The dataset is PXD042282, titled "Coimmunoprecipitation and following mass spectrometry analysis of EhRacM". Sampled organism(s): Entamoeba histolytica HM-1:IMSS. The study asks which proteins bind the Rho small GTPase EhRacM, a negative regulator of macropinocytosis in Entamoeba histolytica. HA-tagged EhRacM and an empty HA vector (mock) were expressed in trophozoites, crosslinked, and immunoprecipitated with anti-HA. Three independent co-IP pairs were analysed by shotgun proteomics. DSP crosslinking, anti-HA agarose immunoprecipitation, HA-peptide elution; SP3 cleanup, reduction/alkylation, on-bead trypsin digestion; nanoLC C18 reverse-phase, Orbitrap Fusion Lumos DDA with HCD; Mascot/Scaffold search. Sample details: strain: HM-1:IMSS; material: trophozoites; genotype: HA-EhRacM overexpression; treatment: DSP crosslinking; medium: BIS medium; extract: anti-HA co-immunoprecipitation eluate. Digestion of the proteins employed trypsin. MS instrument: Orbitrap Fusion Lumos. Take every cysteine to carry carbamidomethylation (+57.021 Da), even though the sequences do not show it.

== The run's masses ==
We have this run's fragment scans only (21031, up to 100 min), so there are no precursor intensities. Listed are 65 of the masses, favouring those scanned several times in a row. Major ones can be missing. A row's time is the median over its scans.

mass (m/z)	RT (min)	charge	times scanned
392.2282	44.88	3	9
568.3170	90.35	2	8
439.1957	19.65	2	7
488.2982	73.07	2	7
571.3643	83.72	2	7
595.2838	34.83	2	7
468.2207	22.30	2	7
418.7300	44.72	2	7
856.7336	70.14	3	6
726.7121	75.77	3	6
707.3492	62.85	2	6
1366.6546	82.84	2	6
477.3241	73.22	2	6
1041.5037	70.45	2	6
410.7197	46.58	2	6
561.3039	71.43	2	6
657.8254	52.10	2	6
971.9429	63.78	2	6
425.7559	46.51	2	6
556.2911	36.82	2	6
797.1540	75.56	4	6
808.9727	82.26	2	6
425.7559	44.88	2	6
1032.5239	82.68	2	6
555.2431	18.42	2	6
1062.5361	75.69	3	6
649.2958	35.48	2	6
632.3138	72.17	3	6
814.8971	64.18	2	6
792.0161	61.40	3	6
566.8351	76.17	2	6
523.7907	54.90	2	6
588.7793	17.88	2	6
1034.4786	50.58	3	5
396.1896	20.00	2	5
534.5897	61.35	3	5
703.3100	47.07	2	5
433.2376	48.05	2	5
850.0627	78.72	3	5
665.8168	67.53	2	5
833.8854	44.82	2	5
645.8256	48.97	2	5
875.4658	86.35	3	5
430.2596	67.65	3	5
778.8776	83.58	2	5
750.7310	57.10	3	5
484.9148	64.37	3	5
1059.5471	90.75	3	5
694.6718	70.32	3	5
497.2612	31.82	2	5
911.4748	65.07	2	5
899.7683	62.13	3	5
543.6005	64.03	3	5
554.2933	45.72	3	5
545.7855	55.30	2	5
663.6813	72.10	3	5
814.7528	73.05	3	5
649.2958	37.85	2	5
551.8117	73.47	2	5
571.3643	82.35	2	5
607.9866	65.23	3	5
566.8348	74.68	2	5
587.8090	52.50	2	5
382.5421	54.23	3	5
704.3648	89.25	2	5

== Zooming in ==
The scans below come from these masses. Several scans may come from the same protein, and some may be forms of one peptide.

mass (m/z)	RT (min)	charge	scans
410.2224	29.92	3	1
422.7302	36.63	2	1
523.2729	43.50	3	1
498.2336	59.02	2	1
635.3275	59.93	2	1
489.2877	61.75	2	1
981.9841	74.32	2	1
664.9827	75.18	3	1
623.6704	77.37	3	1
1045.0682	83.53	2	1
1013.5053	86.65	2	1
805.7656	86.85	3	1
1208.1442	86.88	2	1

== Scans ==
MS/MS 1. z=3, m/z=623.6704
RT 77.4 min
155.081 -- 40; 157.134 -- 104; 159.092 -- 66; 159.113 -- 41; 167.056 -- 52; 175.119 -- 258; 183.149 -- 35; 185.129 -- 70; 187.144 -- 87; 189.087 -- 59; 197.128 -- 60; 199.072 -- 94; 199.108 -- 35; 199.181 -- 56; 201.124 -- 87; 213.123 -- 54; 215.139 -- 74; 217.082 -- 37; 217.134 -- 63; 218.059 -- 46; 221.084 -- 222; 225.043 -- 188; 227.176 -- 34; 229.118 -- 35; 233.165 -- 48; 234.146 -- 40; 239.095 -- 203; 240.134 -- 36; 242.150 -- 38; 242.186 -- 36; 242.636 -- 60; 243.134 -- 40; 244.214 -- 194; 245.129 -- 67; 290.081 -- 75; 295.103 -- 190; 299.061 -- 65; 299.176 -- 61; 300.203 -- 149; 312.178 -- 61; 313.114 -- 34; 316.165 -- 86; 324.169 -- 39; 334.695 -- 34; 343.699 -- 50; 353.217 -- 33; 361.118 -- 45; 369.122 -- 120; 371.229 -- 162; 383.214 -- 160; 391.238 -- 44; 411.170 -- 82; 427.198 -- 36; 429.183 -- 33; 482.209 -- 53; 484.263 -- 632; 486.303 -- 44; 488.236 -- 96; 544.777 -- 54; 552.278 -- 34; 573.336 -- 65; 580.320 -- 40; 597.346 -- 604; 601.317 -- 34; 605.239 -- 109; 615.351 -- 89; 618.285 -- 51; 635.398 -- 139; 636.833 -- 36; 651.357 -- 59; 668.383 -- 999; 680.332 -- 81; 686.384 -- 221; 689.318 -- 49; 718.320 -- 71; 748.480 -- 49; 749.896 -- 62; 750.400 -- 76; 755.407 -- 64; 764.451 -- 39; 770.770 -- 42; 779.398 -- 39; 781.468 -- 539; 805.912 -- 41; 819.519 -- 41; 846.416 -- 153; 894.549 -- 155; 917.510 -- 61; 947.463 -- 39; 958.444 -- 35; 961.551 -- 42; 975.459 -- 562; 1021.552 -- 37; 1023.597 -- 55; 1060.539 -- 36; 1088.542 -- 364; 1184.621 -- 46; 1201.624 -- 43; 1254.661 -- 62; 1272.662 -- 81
Sequences that fit: {"KLEPFACELLALTAHR": 0.90}
Protein: Uncharacterized protein (EHI_177440, C4LY47)
Interpreted peaks:
157.13 → int LA-CO
175.12 → y1
185.13 → int LA
187.14 → int LT-CO
197.13 → int LT-H2O
199.18 → int LL-CO
215.14 → int LT
217.13 → int PF-CO
227.18 → int LL
242.19 → b2
242.64 → y4++
243.13 → int LE
245.13 → int PF
290.08 → int CE
299.18 → y5++
312.18 → y2
316.17 → int PFA
334.70 → y6++
343.70 → b6++
353.22 → b3-H2O
361.12 → int ACE
371.23 → b3
383.21 → y3
391.24 → y7++
484.26 → y4
488.24 → b8++
544.78 → b9++
580.32 → y5-NH3
597.35 → y5
601.32 → b10++
605.24 → int PFACE
615.35 → b5
636.83 → b11++
651.36 → y6-NH3
668.38 → y6
686.38 → b6
718.32 → int PFACEL
749.90 → y13++
750.40 → y13++ 13C
781.47 → y7
805.91 → y14-NH3++
846.42 → b7
894.55 → y8
947.46 → a8
958.44 → b8-NH3
975.46 → b8
1023.60 → y9
1088.54 → b9
1201.62 → b10
1254.66 → y11
1272.66 → b11

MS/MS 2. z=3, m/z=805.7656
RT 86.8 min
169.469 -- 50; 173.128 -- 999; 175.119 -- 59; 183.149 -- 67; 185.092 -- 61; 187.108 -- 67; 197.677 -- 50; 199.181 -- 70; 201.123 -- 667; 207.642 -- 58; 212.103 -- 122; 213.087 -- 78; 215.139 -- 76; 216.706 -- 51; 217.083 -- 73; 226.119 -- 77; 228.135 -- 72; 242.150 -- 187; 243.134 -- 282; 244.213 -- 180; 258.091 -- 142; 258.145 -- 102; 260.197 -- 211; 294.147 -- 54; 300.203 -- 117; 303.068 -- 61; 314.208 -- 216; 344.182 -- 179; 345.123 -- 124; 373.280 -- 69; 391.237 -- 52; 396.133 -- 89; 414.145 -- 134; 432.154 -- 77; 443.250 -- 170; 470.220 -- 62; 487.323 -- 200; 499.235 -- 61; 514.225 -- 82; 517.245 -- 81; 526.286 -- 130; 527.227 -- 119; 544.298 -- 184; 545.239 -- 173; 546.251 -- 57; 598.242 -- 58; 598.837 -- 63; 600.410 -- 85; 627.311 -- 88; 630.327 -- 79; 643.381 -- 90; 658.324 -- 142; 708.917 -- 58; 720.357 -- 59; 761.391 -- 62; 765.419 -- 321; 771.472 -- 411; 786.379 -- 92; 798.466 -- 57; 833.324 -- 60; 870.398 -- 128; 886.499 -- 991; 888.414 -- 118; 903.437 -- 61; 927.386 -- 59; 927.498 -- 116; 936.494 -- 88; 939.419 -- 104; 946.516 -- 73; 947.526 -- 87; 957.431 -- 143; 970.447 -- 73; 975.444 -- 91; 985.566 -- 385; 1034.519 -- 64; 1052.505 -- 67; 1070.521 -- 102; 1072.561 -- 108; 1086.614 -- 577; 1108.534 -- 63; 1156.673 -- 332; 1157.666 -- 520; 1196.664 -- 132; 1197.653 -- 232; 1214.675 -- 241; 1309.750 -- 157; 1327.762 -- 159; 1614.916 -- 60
Sequences that fit: {"SILETPCSSIIQTVDGNLNILK": 0.99}
Protein: Uncharacterized protein (EHI_177440, C4LY47)
Interpreted peaks:
173.13 → a2
201.12 → b2
215.14 → int LE-CO
228.14 → int NL
242.15 → int IQ
243.13 → int LE
258.09 → int PC
260.20 → y2
314.21 → b3
344.18 → int LET
345.12 → int PCS
373.28 → y3
432.15 → int PCSS
443.25 → b4
487.32 → y4
526.29 → b5-H2O
544.30 → b5
545.24 → int PCSSI
598.84 → y11-H2O++
600.41 → y5
658.32 → int PCSSII
771.47 → y7
870.40 → b8-H2O
886.50 → y8
888.41 → b8
927.50 → y17-H2O++
936.49 → y17++
957.43 → b9-H2O
975.44 → b9
985.57 → y9
1070.52 → b10-H2O
1086.61 → y10
1196.66 → y11-H2O
1197.65 → y11-NH3
1214.68 → y11
1309.75 → y12-H2O
1327.76 → y12
1614.92 → y15

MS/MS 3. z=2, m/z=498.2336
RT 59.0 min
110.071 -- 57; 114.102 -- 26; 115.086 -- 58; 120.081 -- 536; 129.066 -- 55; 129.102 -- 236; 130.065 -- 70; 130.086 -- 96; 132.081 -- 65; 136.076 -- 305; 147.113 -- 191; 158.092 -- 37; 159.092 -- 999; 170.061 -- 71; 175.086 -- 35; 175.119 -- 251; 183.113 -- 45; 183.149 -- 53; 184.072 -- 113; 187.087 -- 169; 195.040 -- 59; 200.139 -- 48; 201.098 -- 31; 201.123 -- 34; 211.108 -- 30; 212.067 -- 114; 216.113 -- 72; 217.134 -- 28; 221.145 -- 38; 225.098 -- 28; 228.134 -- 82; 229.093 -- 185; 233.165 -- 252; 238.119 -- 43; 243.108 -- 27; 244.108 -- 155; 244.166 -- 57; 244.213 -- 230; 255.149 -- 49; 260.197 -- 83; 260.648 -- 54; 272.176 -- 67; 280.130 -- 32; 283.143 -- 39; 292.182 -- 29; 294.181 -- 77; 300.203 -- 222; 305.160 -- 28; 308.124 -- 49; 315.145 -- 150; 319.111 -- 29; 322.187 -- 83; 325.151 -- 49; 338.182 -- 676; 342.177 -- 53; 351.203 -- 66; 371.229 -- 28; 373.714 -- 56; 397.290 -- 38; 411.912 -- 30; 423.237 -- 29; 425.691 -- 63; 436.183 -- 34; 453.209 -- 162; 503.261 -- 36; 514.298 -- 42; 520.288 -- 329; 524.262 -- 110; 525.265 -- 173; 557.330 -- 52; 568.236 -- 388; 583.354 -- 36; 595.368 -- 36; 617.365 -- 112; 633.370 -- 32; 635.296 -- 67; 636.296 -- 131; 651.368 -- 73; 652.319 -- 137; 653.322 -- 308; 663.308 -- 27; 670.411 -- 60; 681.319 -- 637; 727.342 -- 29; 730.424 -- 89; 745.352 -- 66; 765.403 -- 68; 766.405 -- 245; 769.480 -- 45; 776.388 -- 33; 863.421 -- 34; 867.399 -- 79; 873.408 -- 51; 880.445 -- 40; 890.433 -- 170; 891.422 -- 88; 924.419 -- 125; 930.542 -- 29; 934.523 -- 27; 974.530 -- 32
Sequences that fit: {"AGWLDDYR": 0.99}
Protein: Uncharacterized protein (EHI_177440, C4LY47)
Interpreted peaks:
129.07 → b2
136.08 → Imm-Y
158.09 → y1-NH3
159.09 → Imm-W
175.12 → y1
315.15 → b3
338.18 → y2
425.69 → y6-NH3++
436.18 → y3-NH3
453.21 → y3
568.24 → y4
663.31 → y5-H2O
681.32 → y5
867.40 → y6
924.42 → y7
Probably mixed in: QNIDKYPLPFTR, 3+, precursor 497.94. Ions: b2 243.11, y3 423.24, y4 520.29, y5 633.37, y6 730.42

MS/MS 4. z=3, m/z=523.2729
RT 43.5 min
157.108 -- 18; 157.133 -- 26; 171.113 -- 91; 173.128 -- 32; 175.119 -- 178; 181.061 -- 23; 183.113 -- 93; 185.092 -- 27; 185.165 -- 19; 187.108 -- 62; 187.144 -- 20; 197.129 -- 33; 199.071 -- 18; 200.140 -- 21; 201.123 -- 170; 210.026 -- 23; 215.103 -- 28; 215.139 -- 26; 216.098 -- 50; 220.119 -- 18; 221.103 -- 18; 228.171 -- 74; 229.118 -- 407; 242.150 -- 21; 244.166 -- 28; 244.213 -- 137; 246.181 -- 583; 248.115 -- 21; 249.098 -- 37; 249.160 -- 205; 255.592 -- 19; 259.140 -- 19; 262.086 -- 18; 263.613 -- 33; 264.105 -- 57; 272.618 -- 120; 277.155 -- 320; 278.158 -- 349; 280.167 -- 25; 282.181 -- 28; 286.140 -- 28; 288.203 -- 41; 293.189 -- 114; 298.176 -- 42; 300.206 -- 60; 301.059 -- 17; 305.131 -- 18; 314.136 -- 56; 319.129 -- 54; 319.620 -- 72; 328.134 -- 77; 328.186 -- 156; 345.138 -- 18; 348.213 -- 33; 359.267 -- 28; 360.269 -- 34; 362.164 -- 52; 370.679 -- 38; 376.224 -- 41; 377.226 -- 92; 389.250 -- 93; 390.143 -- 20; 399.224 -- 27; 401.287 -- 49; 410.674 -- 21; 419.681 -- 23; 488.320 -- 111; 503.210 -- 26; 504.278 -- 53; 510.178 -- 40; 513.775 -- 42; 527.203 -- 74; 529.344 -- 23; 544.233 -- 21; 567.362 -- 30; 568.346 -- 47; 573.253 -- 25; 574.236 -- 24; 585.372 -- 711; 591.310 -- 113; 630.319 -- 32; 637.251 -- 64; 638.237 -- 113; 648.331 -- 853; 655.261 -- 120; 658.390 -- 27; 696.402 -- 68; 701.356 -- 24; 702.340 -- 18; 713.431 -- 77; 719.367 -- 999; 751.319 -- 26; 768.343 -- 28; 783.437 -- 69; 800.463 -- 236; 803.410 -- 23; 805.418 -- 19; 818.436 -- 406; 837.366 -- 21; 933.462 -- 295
Sequences that fit: {"QHM(+15.99)NQLSQPSLLR": 0.99}
Protein: Uncharacterized protein (EHI_177440, C4LY47)
Interpreted peaks:
157.11 → y1-H2O
175.12 → y1
248.12 → b2-H2O
249.10 → b2-NH3
255.59 → b4-NH3++
264.11 → b4++
280.17 → int PSL-H2O
288.20 → y2
293.19 → y5++
298.18 → int PSL
319.13 → b5-H2O++
319.62 → b5-NH3++
328.13 → b5++
348.21 → y6-H2O++
390.14 → int M(+15.99)NQ
401.29 → y3
419.68 → b7-NH3++
488.32 → y4
510.18 → b4-NH3
527.20 → b4
567.36 → y5-H2O
568.35 → y5-NH3
585.37 → y5
637.25 → b5-H2O
638.24 → b5-NH3
655.26 → b5
696.40 → y6-NH3
713.43 → y6
751.32 → b6-NH3
768.34 → b6
783.44 → y7-NH3
800.46 → y7
837.37 → b7-H2O
Probably mixed in: LDVAGSDITR, 2+, precursor 523.78. Ions: b2 229.12, b3 328.19, y3 389.25, b4 399.22, y4 504.28, y5 591.31, y6 648.33, y7 719.37, y8 818.44, y9 933.46

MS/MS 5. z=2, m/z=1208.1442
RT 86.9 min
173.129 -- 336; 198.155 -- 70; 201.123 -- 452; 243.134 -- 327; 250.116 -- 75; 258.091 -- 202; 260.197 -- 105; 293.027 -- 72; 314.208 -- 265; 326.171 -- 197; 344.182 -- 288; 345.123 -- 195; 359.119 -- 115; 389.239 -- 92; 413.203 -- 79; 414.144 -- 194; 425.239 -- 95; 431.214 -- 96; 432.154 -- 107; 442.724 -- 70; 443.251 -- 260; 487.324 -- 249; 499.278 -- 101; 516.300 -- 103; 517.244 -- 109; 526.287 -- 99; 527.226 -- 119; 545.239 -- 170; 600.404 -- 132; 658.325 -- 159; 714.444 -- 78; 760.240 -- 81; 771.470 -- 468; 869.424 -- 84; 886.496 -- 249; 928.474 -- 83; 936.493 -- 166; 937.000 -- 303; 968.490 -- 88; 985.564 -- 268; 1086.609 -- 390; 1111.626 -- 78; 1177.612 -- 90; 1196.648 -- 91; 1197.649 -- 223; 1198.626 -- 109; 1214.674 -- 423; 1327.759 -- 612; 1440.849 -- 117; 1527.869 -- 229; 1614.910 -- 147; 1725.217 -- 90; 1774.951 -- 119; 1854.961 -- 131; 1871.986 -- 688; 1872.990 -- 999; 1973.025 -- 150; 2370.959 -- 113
Same neutral mass as scan 2, at another charge and at about the same time. Recurring here: that scan's y7, y8, y9, y10, y11, y12, y15 and y17++.
Sequences that fit: {"SILETPCSSIIQTVDGNLNILK": 0.99}
Protein: Uncharacterized protein (EHI_177440, C4LY47)
Interpreted peaks:
173.13 → a2
201.12 → b2
243.13 → int LE
258.09 → int PC
260.20 → y2
314.21 → b3
326.17 → int LET-H2O
344.18 → int LET
345.12 → int PCS
425.24 → b4-H2O
432.15 → int PCSS
443.25 → b4
487.32 → y4
526.29 → b5-H2O
545.24 → int PCSSI
600.40 → y5
658.33 → int PCSSII
714.44 → y6
771.47 → y7
886.50 → y8
936.49 → y17++
937.00 → y17++ 13C
985.56 → y9
1086.61 → y10
1196.65 → y11-H2O
1197.65 → y11-NH3
1214.67 → y11
1327.76 → y12
1440.85 → y13
1527.87 → y14
1614.91 → y15
1774.95 → y16
1854.96 → y17-NH3
1871.99 → y17
1872.99 → y17 13C
1973.03 → y18

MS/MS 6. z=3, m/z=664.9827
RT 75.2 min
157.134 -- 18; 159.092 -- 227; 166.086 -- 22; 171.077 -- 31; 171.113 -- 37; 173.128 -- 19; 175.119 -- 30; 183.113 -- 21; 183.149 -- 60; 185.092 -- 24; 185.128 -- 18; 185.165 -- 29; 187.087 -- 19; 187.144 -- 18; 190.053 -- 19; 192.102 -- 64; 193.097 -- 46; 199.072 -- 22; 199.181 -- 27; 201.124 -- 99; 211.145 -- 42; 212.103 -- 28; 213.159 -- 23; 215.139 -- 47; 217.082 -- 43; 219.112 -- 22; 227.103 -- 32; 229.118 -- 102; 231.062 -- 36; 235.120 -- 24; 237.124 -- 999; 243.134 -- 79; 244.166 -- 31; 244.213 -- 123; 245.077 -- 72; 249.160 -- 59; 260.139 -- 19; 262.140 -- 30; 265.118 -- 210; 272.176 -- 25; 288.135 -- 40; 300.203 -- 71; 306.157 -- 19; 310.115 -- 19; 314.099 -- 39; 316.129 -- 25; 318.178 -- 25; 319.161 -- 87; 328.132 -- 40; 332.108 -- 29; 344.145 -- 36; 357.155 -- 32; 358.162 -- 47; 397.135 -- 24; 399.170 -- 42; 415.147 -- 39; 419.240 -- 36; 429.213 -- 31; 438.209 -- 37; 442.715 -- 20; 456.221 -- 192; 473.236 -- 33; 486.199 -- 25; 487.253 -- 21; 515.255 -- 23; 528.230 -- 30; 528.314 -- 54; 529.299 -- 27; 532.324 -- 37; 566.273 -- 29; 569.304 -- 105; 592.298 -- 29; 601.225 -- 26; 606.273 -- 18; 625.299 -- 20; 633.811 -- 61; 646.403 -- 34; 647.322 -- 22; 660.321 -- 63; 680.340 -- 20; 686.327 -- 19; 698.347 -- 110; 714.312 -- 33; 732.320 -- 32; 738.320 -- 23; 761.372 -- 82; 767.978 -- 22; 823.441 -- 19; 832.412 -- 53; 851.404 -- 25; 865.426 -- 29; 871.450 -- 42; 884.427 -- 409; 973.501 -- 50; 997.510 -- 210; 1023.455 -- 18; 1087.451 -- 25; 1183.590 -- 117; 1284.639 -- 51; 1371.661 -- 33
Sequences that fit: {"TYLDESTWIWEIHGDK": 0.99}
Protein: Uncharacterized protein (EHI_177440, C4LY47)
Interpreted peaks:
159.09 → Imm-W
199.07 → int ES-H2O
201.12 → int LD-CO
215.14 → int EI-CO
217.08 → int ES
229.12 → int LD
237.12 → a2
243.13 → int EI
245.08 → int DE
260.14 → int TW-CO
262.14 → y2
265.12 → b2
288.14 → int TW
310.12 → int HGD
314.10 → int DES-H2O
316.13 → int WE
319.16 → y3
332.11 → int DES
358.16 → int LDE
429.21 → int IWE
438.21 → y4-H2O
442.72 → y7++
456.22 → y4
566.27 → int WEIH
569.30 → y5
592.30 → y9++
633.81 → y10-H2O++
680.34 → y6-H2O
698.35 → y6
884.43 → y7
997.51 → y8
1183.59 → y9
1284.64 → y10
1371.66 → y11

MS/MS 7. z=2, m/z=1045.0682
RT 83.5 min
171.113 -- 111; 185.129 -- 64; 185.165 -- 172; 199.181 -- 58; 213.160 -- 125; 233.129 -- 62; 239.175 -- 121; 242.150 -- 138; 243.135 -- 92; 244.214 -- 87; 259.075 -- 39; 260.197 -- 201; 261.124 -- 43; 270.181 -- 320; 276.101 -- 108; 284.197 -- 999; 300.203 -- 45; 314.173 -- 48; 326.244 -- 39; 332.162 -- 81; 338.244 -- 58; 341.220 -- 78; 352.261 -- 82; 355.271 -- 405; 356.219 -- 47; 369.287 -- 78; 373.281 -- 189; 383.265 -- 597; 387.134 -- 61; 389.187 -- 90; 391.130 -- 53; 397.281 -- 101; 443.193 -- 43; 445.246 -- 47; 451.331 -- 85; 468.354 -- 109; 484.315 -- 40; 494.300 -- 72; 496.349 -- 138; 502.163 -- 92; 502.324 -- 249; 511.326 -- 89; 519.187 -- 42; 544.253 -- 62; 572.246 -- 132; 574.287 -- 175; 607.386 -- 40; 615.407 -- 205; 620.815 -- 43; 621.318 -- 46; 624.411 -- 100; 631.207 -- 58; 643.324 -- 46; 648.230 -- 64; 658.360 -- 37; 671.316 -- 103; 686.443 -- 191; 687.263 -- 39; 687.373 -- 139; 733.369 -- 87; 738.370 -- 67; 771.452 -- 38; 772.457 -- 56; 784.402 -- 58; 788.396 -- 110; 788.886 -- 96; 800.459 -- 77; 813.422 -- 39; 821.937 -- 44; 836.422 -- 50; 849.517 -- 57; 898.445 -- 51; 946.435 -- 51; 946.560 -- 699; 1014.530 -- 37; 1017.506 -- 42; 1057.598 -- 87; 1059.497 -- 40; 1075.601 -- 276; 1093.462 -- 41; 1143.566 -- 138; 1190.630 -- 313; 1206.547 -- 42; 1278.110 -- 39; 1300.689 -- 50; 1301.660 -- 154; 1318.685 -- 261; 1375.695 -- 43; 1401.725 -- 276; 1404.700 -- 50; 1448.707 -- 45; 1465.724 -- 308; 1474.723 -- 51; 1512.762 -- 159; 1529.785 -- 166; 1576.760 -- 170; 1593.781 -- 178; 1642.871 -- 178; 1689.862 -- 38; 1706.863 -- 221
Sequences that fit: {"LGLVLQM(+15.99)QDEPYALELIK": 0.99}
Protein: Uncharacterized protein (EHI_177440, C4LY47)
Interpreted peaks:
171.11 → b2
185.13 → int AL
185.17 → int LV-CO
213.16 → int LV
233.13 → int PY-CO
242.15 → int LQ
243.14 → int LE
260.20 → y2
261.12 → int PY
270.18 → int GLV
276.10 → int QM(+15.99)
284.20 → b3
314.17 → int ALE
326.24 → int LVL
332.16 → int PYA
341.22 → int VLQ
355.27 → y3-H2O
356.22 → int LEL
373.28 → y3
383.27 → b4
389.19 → int LQM(+15.99)
391.13 → int M(+15.99)QD
445.25 → int PYAL
468.35 → a5
484.32 → y4-H2O
496.35 → b5
502.32 → y4
519.19 → int QM(+15.99)QD
574.29 → int PYALE
607.39 → b6-NH3
615.41 → y5
624.41 → b6
686.44 → y6
687.37 → int PYALEL
733.37 → y12++
788.40 → y13-H2O++
788.89 → y13-NH3++
946.56 → y8
1014.53 → b9
1057.60 → y9-H2O
1075.60 → y9
1143.57 → b10
1190.63 → y10
1300.69 → y11-H2O
1301.66 → y11-NH3
1318.69 → y11
1401.73 → y12-CH4SO
1448.71 → y12-NH3
1465.72 → y12
1474.72 → b13
1529.79 → y13-CH4SO
1576.76 → y13-NH3
1593.78 → y13
1642.87 → y14-CH4SO
1706.86 → y14

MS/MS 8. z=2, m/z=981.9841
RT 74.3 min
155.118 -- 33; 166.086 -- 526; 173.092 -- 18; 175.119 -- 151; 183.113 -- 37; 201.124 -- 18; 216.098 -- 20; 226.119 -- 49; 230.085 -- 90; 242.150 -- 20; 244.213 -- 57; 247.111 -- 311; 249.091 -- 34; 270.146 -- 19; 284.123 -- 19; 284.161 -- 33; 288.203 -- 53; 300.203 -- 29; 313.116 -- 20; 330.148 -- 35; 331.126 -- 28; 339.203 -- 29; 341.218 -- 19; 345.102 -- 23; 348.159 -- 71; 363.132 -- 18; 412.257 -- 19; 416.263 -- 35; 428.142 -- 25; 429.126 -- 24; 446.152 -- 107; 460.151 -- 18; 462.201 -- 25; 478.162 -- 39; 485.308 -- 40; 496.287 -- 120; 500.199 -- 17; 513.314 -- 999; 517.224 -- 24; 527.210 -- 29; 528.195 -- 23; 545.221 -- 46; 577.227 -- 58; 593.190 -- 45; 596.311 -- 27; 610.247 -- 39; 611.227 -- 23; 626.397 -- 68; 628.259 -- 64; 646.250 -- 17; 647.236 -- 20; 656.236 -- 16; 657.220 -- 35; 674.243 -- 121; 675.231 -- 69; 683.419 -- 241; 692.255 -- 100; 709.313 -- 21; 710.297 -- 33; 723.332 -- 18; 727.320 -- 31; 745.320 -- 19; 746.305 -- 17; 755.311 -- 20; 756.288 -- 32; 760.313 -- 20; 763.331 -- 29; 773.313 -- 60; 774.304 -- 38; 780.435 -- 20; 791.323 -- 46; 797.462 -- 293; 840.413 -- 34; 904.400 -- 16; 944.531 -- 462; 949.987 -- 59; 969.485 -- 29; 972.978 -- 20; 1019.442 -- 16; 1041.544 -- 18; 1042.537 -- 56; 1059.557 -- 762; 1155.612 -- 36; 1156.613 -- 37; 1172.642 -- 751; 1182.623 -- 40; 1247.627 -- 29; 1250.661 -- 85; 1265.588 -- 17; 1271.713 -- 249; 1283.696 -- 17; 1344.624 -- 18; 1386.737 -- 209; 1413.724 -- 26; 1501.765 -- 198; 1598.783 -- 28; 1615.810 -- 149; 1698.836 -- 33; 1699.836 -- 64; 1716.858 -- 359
Sequences that fit: {"VM(+15.99)TNDDVIDFNGLPQLR": 0.99}
Protein: Uncharacterized protein (EHI_177440, C4LY47)
Interpreted peaks:
175.12 → y1
183.11 → b2-CH4SO
216.10 → int TN
226.12 → int PQ
242.15 → int QL
247.11 → b2
249.09 → int M(+15.99)T
284.16 → b3-CH4SO
288.20 → y2
313.12 → int TND-H2O
330.15 → b3-H2O
331.13 → int TND
339.20 → int LPQ
345.10 → int NDD
348.16 → b3
363.13 → int M(+15.99)TN
416.26 → y3
446.15 → int TNDD
462.20 → b4
478.16 → int M(+15.99)TND
496.29 → y4-NH3
513.31 → y4
577.23 → b5
626.40 → y5
628.26 → b6-CH4SO
674.24 → b6-H2O
675.23 → b6-NH3
683.42 → y6
692.26 → b6
763.33 → a7
773.31 → b7-H2O
774.30 → b7-NH3
780.44 → y7-NH3
791.32 → b7
797.46 → y7
840.41 → b8-CH4SO
904.40 → b8
944.53 → y8
949.99 → precursor-CH4SO++
972.98 → precursor-H2O++
1019.44 → b9
1041.54 → y9-H2O
1042.54 → y9-NH3
1059.56 → y9
1155.61 → y10-NH3
1156.61 → y10-NH3 13C
1172.64 → y10
1271.71 → y11
1386.74 → y12
1501.77 → y13
1598.78 → y14-NH3
1615.81 → y14
1698.84 → y15-H2O
1699.84 → y15-NH3
1716.86 → y15

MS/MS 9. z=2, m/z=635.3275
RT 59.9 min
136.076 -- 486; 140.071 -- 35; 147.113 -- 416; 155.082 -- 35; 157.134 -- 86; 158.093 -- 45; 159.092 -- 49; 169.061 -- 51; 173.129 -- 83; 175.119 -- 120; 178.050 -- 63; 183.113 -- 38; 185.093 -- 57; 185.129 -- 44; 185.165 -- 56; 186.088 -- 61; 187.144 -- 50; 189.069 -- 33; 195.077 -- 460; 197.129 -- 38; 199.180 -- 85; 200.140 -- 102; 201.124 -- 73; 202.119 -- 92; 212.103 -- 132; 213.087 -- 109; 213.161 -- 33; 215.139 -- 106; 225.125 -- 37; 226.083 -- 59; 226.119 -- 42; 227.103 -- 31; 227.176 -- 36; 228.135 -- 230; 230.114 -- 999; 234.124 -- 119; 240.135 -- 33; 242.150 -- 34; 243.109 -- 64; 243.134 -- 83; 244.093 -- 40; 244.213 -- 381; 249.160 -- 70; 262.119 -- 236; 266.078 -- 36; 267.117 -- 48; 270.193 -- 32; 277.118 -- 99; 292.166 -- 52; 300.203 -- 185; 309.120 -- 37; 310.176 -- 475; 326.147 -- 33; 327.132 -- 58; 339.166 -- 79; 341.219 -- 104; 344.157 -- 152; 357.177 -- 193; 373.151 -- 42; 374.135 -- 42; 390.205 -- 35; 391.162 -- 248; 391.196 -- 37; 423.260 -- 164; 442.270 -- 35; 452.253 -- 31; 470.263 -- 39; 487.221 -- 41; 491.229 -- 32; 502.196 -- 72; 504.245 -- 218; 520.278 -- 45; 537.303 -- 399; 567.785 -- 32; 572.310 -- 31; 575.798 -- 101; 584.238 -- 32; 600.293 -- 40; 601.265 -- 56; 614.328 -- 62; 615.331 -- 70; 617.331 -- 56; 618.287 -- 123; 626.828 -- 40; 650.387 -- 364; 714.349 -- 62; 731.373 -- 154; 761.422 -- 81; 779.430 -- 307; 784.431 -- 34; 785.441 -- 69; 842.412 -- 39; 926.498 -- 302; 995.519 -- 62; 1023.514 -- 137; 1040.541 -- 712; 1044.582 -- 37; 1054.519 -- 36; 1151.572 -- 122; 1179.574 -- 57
Sequences that fit: {"TQNFEINIYK": 0.99}
Protein: Uncharacterized protein (EHI_177440, C4LY47)
Interpreted peaks:
136.08 → Imm-Y
147.11 → y1
200.14 → int IN-CO
202.12 → a2
212.10 → b2-H2O
213.09 → b2-NH3
215.14 → int EI-CO
225.13 → int EI-H2O
228.14 → int IN
230.11 → b2
234.12 → int NF-CO
243.11 → int QN
243.13 → int EI
262.12 → int NF
277.12 → int FE
292.17 → y2-H2O
310.18 → y2
326.15 → b3-H2O
327.13 → b3-NH3
339.17 → int EIN-H2O
341.22 → int INI
344.16 → b3
357.18 → int EIN
373.15 → int NFE-H2O
390.21 → int FEI
391.16 → int NFE
391.20 → int NIY
423.26 → y3
470.26 → int EINI
491.23 → b4
504.25 → int NFEI
520.28 → y4-NH3
537.30 → y4
575.80 → y9-H2O++
650.39 → y5
761.42 → y6-H2O
779.43 → y6
926.50 → y7
1023.51 → y8-NH3
1040.54 → y8
1151.57 → y9-NH3

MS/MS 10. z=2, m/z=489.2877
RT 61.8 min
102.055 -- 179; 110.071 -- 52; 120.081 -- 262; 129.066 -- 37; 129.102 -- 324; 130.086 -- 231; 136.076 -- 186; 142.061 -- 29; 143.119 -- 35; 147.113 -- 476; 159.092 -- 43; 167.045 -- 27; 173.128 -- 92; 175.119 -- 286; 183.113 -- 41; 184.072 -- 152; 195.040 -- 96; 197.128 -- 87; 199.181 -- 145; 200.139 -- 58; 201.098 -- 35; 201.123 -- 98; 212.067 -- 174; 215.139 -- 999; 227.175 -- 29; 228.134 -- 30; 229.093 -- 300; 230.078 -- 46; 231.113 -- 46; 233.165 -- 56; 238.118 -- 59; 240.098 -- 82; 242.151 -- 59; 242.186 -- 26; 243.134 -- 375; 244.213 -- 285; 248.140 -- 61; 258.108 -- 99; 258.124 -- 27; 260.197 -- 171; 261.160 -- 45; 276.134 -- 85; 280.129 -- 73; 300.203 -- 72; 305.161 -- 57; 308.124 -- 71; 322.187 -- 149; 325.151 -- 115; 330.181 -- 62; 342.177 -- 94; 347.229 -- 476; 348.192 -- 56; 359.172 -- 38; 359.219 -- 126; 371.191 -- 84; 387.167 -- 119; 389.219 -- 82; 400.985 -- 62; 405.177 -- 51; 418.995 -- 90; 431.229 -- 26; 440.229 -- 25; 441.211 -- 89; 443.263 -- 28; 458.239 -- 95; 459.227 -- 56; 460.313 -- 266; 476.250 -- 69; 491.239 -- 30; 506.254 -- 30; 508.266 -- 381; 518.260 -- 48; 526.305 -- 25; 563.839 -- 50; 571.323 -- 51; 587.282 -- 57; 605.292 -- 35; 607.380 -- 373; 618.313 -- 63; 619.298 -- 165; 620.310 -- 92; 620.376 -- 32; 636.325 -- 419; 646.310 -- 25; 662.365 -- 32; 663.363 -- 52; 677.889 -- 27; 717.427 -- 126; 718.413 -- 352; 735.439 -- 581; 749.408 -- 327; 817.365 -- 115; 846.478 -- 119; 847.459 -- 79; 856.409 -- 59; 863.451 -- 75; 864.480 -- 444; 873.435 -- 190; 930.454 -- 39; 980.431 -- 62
Sequences that fit: {"LEQFLSIK": 0.99}
Protein: Uncharacterized protein (EHI_177440, C4LY47)
Interpreted peaks:
102.06 → Imm-E
120.08 → Imm-F
129.10 → y1-H2O
130.09 → y1-NH3
147.11 → y1
173.13 → int LS-CO
183.11 → int LS-H2O
201.12 → int LS
215.14 → a2
233.17 → int FL-CO
240.10 → int EQ-H2O
242.19 → y2-H2O
243.13 → b2
248.14 → int QF-CO
258.11 → int EQ
260.20 → y2
261.16 → int FL
276.13 → int QF
330.18 → int FLS-H2O
347.23 → y3
348.19 → int FLS
359.22 → y6-H2O++
371.19 → b3
387.17 → int EQF-H2O
389.22 → int QFL
405.18 → int EQF
460.31 → y4
476.25 → int QFLS
518.26 → b4
607.38 → y5
717.43 → y6-H2O
718.41 → y6-NH3
735.44 → y6
846.48 → y7-H2O
847.46 → y7-NH3
864.48 → y7
Probably mixed in: NNLQWFR, 2+, precursor 489.25. Ions: y1 175.12, b2 229.09, y2 322.19, b3 342.18, y3 508.27, y4 636.33, y5 749.41, y6 863.45

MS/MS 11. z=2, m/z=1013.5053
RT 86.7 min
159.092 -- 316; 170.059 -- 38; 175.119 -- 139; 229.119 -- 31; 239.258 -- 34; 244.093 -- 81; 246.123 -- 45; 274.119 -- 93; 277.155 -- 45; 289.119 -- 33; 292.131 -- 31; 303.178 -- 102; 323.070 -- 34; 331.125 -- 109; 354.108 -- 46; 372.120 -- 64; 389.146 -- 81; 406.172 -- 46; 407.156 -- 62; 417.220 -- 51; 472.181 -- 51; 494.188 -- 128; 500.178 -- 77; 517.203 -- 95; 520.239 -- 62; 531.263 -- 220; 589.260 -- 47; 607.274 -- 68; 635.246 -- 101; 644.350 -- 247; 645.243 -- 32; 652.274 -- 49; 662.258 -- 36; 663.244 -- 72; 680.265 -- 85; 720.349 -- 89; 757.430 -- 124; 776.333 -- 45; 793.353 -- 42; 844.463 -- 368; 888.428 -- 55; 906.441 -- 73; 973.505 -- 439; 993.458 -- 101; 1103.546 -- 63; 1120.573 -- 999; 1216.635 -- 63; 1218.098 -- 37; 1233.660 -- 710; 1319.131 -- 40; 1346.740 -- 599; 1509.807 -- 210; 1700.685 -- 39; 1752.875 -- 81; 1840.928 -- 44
Sequences that fit: {"WSDQYLLFESLLNNQR": 0.99}
Protein: Uncharacterized protein (EHI_177440, C4LY47)
Interpreted peaks:
159.09 → Imm-W
175.12 → y1
244.09 → int DQ
246.12 → a2
274.12 → b2
277.16 → int YL
292.13 → int QY
303.18 → y2
331.13 → int SDQ
389.15 → b3
407.16 → int DQY
417.22 → y3
494.19 → int SDQY
500.18 → b4-NH3
517.20 → b4
520.24 → int DQYL
531.26 → y4
644.35 → y5
652.27 → a5
662.26 → b5-H2O
663.24 → b5-NH3
680.27 → b5
757.43 → y6
776.33 → b6-NH3
793.35 → b6
844.46 → y7
888.43 → b7-H2O
906.44 → b7
973.51 → y8
1103.55 → y9-NH3
1120.57 → y9
1216.64 → y10-NH3
1233.66 → y10
1346.74 → y11
1509.81 → y12
1752.88 → y14

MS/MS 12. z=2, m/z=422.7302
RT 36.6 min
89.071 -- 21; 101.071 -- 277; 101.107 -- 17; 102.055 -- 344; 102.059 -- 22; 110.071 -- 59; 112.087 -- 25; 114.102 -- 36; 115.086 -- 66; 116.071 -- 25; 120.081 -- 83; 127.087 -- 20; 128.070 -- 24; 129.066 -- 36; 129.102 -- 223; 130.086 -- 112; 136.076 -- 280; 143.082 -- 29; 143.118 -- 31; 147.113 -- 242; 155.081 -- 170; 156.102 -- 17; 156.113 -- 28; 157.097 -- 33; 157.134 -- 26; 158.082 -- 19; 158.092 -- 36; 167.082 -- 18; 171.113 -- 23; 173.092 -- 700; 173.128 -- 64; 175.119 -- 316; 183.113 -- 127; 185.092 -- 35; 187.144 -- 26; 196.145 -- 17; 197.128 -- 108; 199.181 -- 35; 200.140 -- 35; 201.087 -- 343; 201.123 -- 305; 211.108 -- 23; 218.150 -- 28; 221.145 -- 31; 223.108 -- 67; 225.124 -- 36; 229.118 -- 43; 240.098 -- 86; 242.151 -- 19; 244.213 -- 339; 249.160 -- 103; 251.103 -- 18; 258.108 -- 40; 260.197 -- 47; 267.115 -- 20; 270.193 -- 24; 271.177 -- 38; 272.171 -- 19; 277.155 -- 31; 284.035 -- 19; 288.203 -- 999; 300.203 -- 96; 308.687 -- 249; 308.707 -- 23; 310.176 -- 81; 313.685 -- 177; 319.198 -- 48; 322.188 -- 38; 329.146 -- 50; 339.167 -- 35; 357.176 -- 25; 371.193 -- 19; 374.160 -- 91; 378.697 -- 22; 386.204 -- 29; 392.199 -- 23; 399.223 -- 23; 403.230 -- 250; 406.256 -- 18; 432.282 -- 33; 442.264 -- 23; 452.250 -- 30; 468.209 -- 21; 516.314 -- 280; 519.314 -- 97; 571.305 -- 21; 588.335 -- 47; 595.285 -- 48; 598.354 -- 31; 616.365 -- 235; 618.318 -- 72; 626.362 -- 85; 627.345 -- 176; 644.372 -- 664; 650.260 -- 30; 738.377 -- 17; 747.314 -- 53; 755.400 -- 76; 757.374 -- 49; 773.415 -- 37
Sequences that fit: {"AEQLDIR": 0.99}
Protein: Uncharacterized protein (EHI_177440, C4LY47)
Interpreted peaks:
101.07 → Imm-Q
102.06 → Imm-E
112.09 → Imm-R-NH3
158.09 → y1-NH3
173.09 → a2
175.12 → y1
201.09 → b2
201.12 → int LD-CO
229.12 → int LD
240.10 → int EQ-H2O
242.15 → int QL
258.11 → int EQ
270.19 → y2-H2O
271.18 → y2-NH3
288.20 → y2
313.69 → y5-H2O++
329.15 → b3
357.18 → int QLD
371.19 → int EQL
378.70 → y6-NH3++
386.20 → y3-NH3
403.23 → y3
516.31 → y4
626.36 → y5-H2O
627.35 → y5-NH3
644.37 → y5
755.40 → y6-H2O
773.42 → y6

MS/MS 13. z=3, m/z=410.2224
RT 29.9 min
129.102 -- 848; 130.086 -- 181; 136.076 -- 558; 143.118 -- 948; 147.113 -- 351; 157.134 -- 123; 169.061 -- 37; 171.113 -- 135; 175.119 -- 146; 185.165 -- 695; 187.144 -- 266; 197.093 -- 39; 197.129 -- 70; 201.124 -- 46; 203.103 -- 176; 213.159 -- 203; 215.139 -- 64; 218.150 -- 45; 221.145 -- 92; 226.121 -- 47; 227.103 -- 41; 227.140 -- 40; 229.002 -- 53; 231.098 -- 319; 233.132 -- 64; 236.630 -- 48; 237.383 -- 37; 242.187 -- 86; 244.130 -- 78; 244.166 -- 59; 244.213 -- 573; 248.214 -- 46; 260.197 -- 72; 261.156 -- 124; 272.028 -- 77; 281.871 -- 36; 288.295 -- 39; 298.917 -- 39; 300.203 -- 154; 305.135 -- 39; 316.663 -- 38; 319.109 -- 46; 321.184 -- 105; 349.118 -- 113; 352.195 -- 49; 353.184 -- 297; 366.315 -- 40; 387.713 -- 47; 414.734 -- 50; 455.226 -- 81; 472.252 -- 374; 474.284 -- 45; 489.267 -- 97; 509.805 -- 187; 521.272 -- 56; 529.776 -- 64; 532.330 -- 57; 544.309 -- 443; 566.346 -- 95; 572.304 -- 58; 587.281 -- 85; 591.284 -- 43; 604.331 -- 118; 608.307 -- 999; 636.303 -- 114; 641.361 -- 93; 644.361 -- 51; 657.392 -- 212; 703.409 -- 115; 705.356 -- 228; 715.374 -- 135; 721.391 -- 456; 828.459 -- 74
Sequences that fit: {"GITEIKDPNNK": 0.99}
Protein: Uncharacterized protein (EHI_177440, C4LY47)
Interpreted peaks:
129.10 → y1-H2O
130.09 → y1-NH3
143.12 → a2
147.11 → y1
171.11 → b2
236.63 → y4++
244.13 → y2-NH3
244.17 → a3
261.16 → y2
414.73 → y7++
455.23 → y4-NH3
472.25 → y4
529.78 → y9++
587.28 → y5
715.37 → y6
828.46 → y7

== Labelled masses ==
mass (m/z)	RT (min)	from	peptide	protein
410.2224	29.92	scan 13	GITEIKDPNNK	Uncharacterized protein (C4LY47)
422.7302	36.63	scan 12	AEQLDIR	Uncharacterized protein (C4LY47)
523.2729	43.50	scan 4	QHM(+15.99)NQLSQPSLLR	Uncharacterized protein (C4LY47)
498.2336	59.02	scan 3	AGWLDDYR	Uncharacterized protein (C4LY47)
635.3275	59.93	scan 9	TQNFEINIYK	Uncharacterized protein (C4LY47)
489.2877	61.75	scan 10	LEQFLSIK	Uncharacterized protein (C4LY47)
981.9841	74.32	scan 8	VM(+15.99)TNDDVIDFNGLPQLR	Uncharacterized protein (C4LY47)
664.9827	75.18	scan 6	TYLDESTWIWEIHGDK	Uncharacterized protein (C4LY47)
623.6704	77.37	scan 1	KLEPFACELLALTAHR	Uncharacterized protein (C4LY47)
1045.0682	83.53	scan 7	LGLVLQM(+15.99)QDEPYALELIK	Uncharacterized protein (C4LY47)
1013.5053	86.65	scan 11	WSDQYLLFESLLNNQR	Uncharacterized protein (C4LY47)
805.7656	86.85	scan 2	SILETPCSSIIQTVDGNLNILK	Uncharacterized protein (C4LY47)
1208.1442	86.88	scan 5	SILETPCSSIIQTVDGNLNILK	Uncharacterized protein (C4LY47)

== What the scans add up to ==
- Scans 1, 2, 3, 4, 5, 6, 7, 8, 9, 10, 11, 12 and 13: 12 peptides of Uncharacterized protein (EHI_177440, C4LY47). These scans cover residues 64-71, 241-250, 256-266, 558-570, 638-676, 696-711, 737-752, 833-863 and 877-894 of its 932 residues.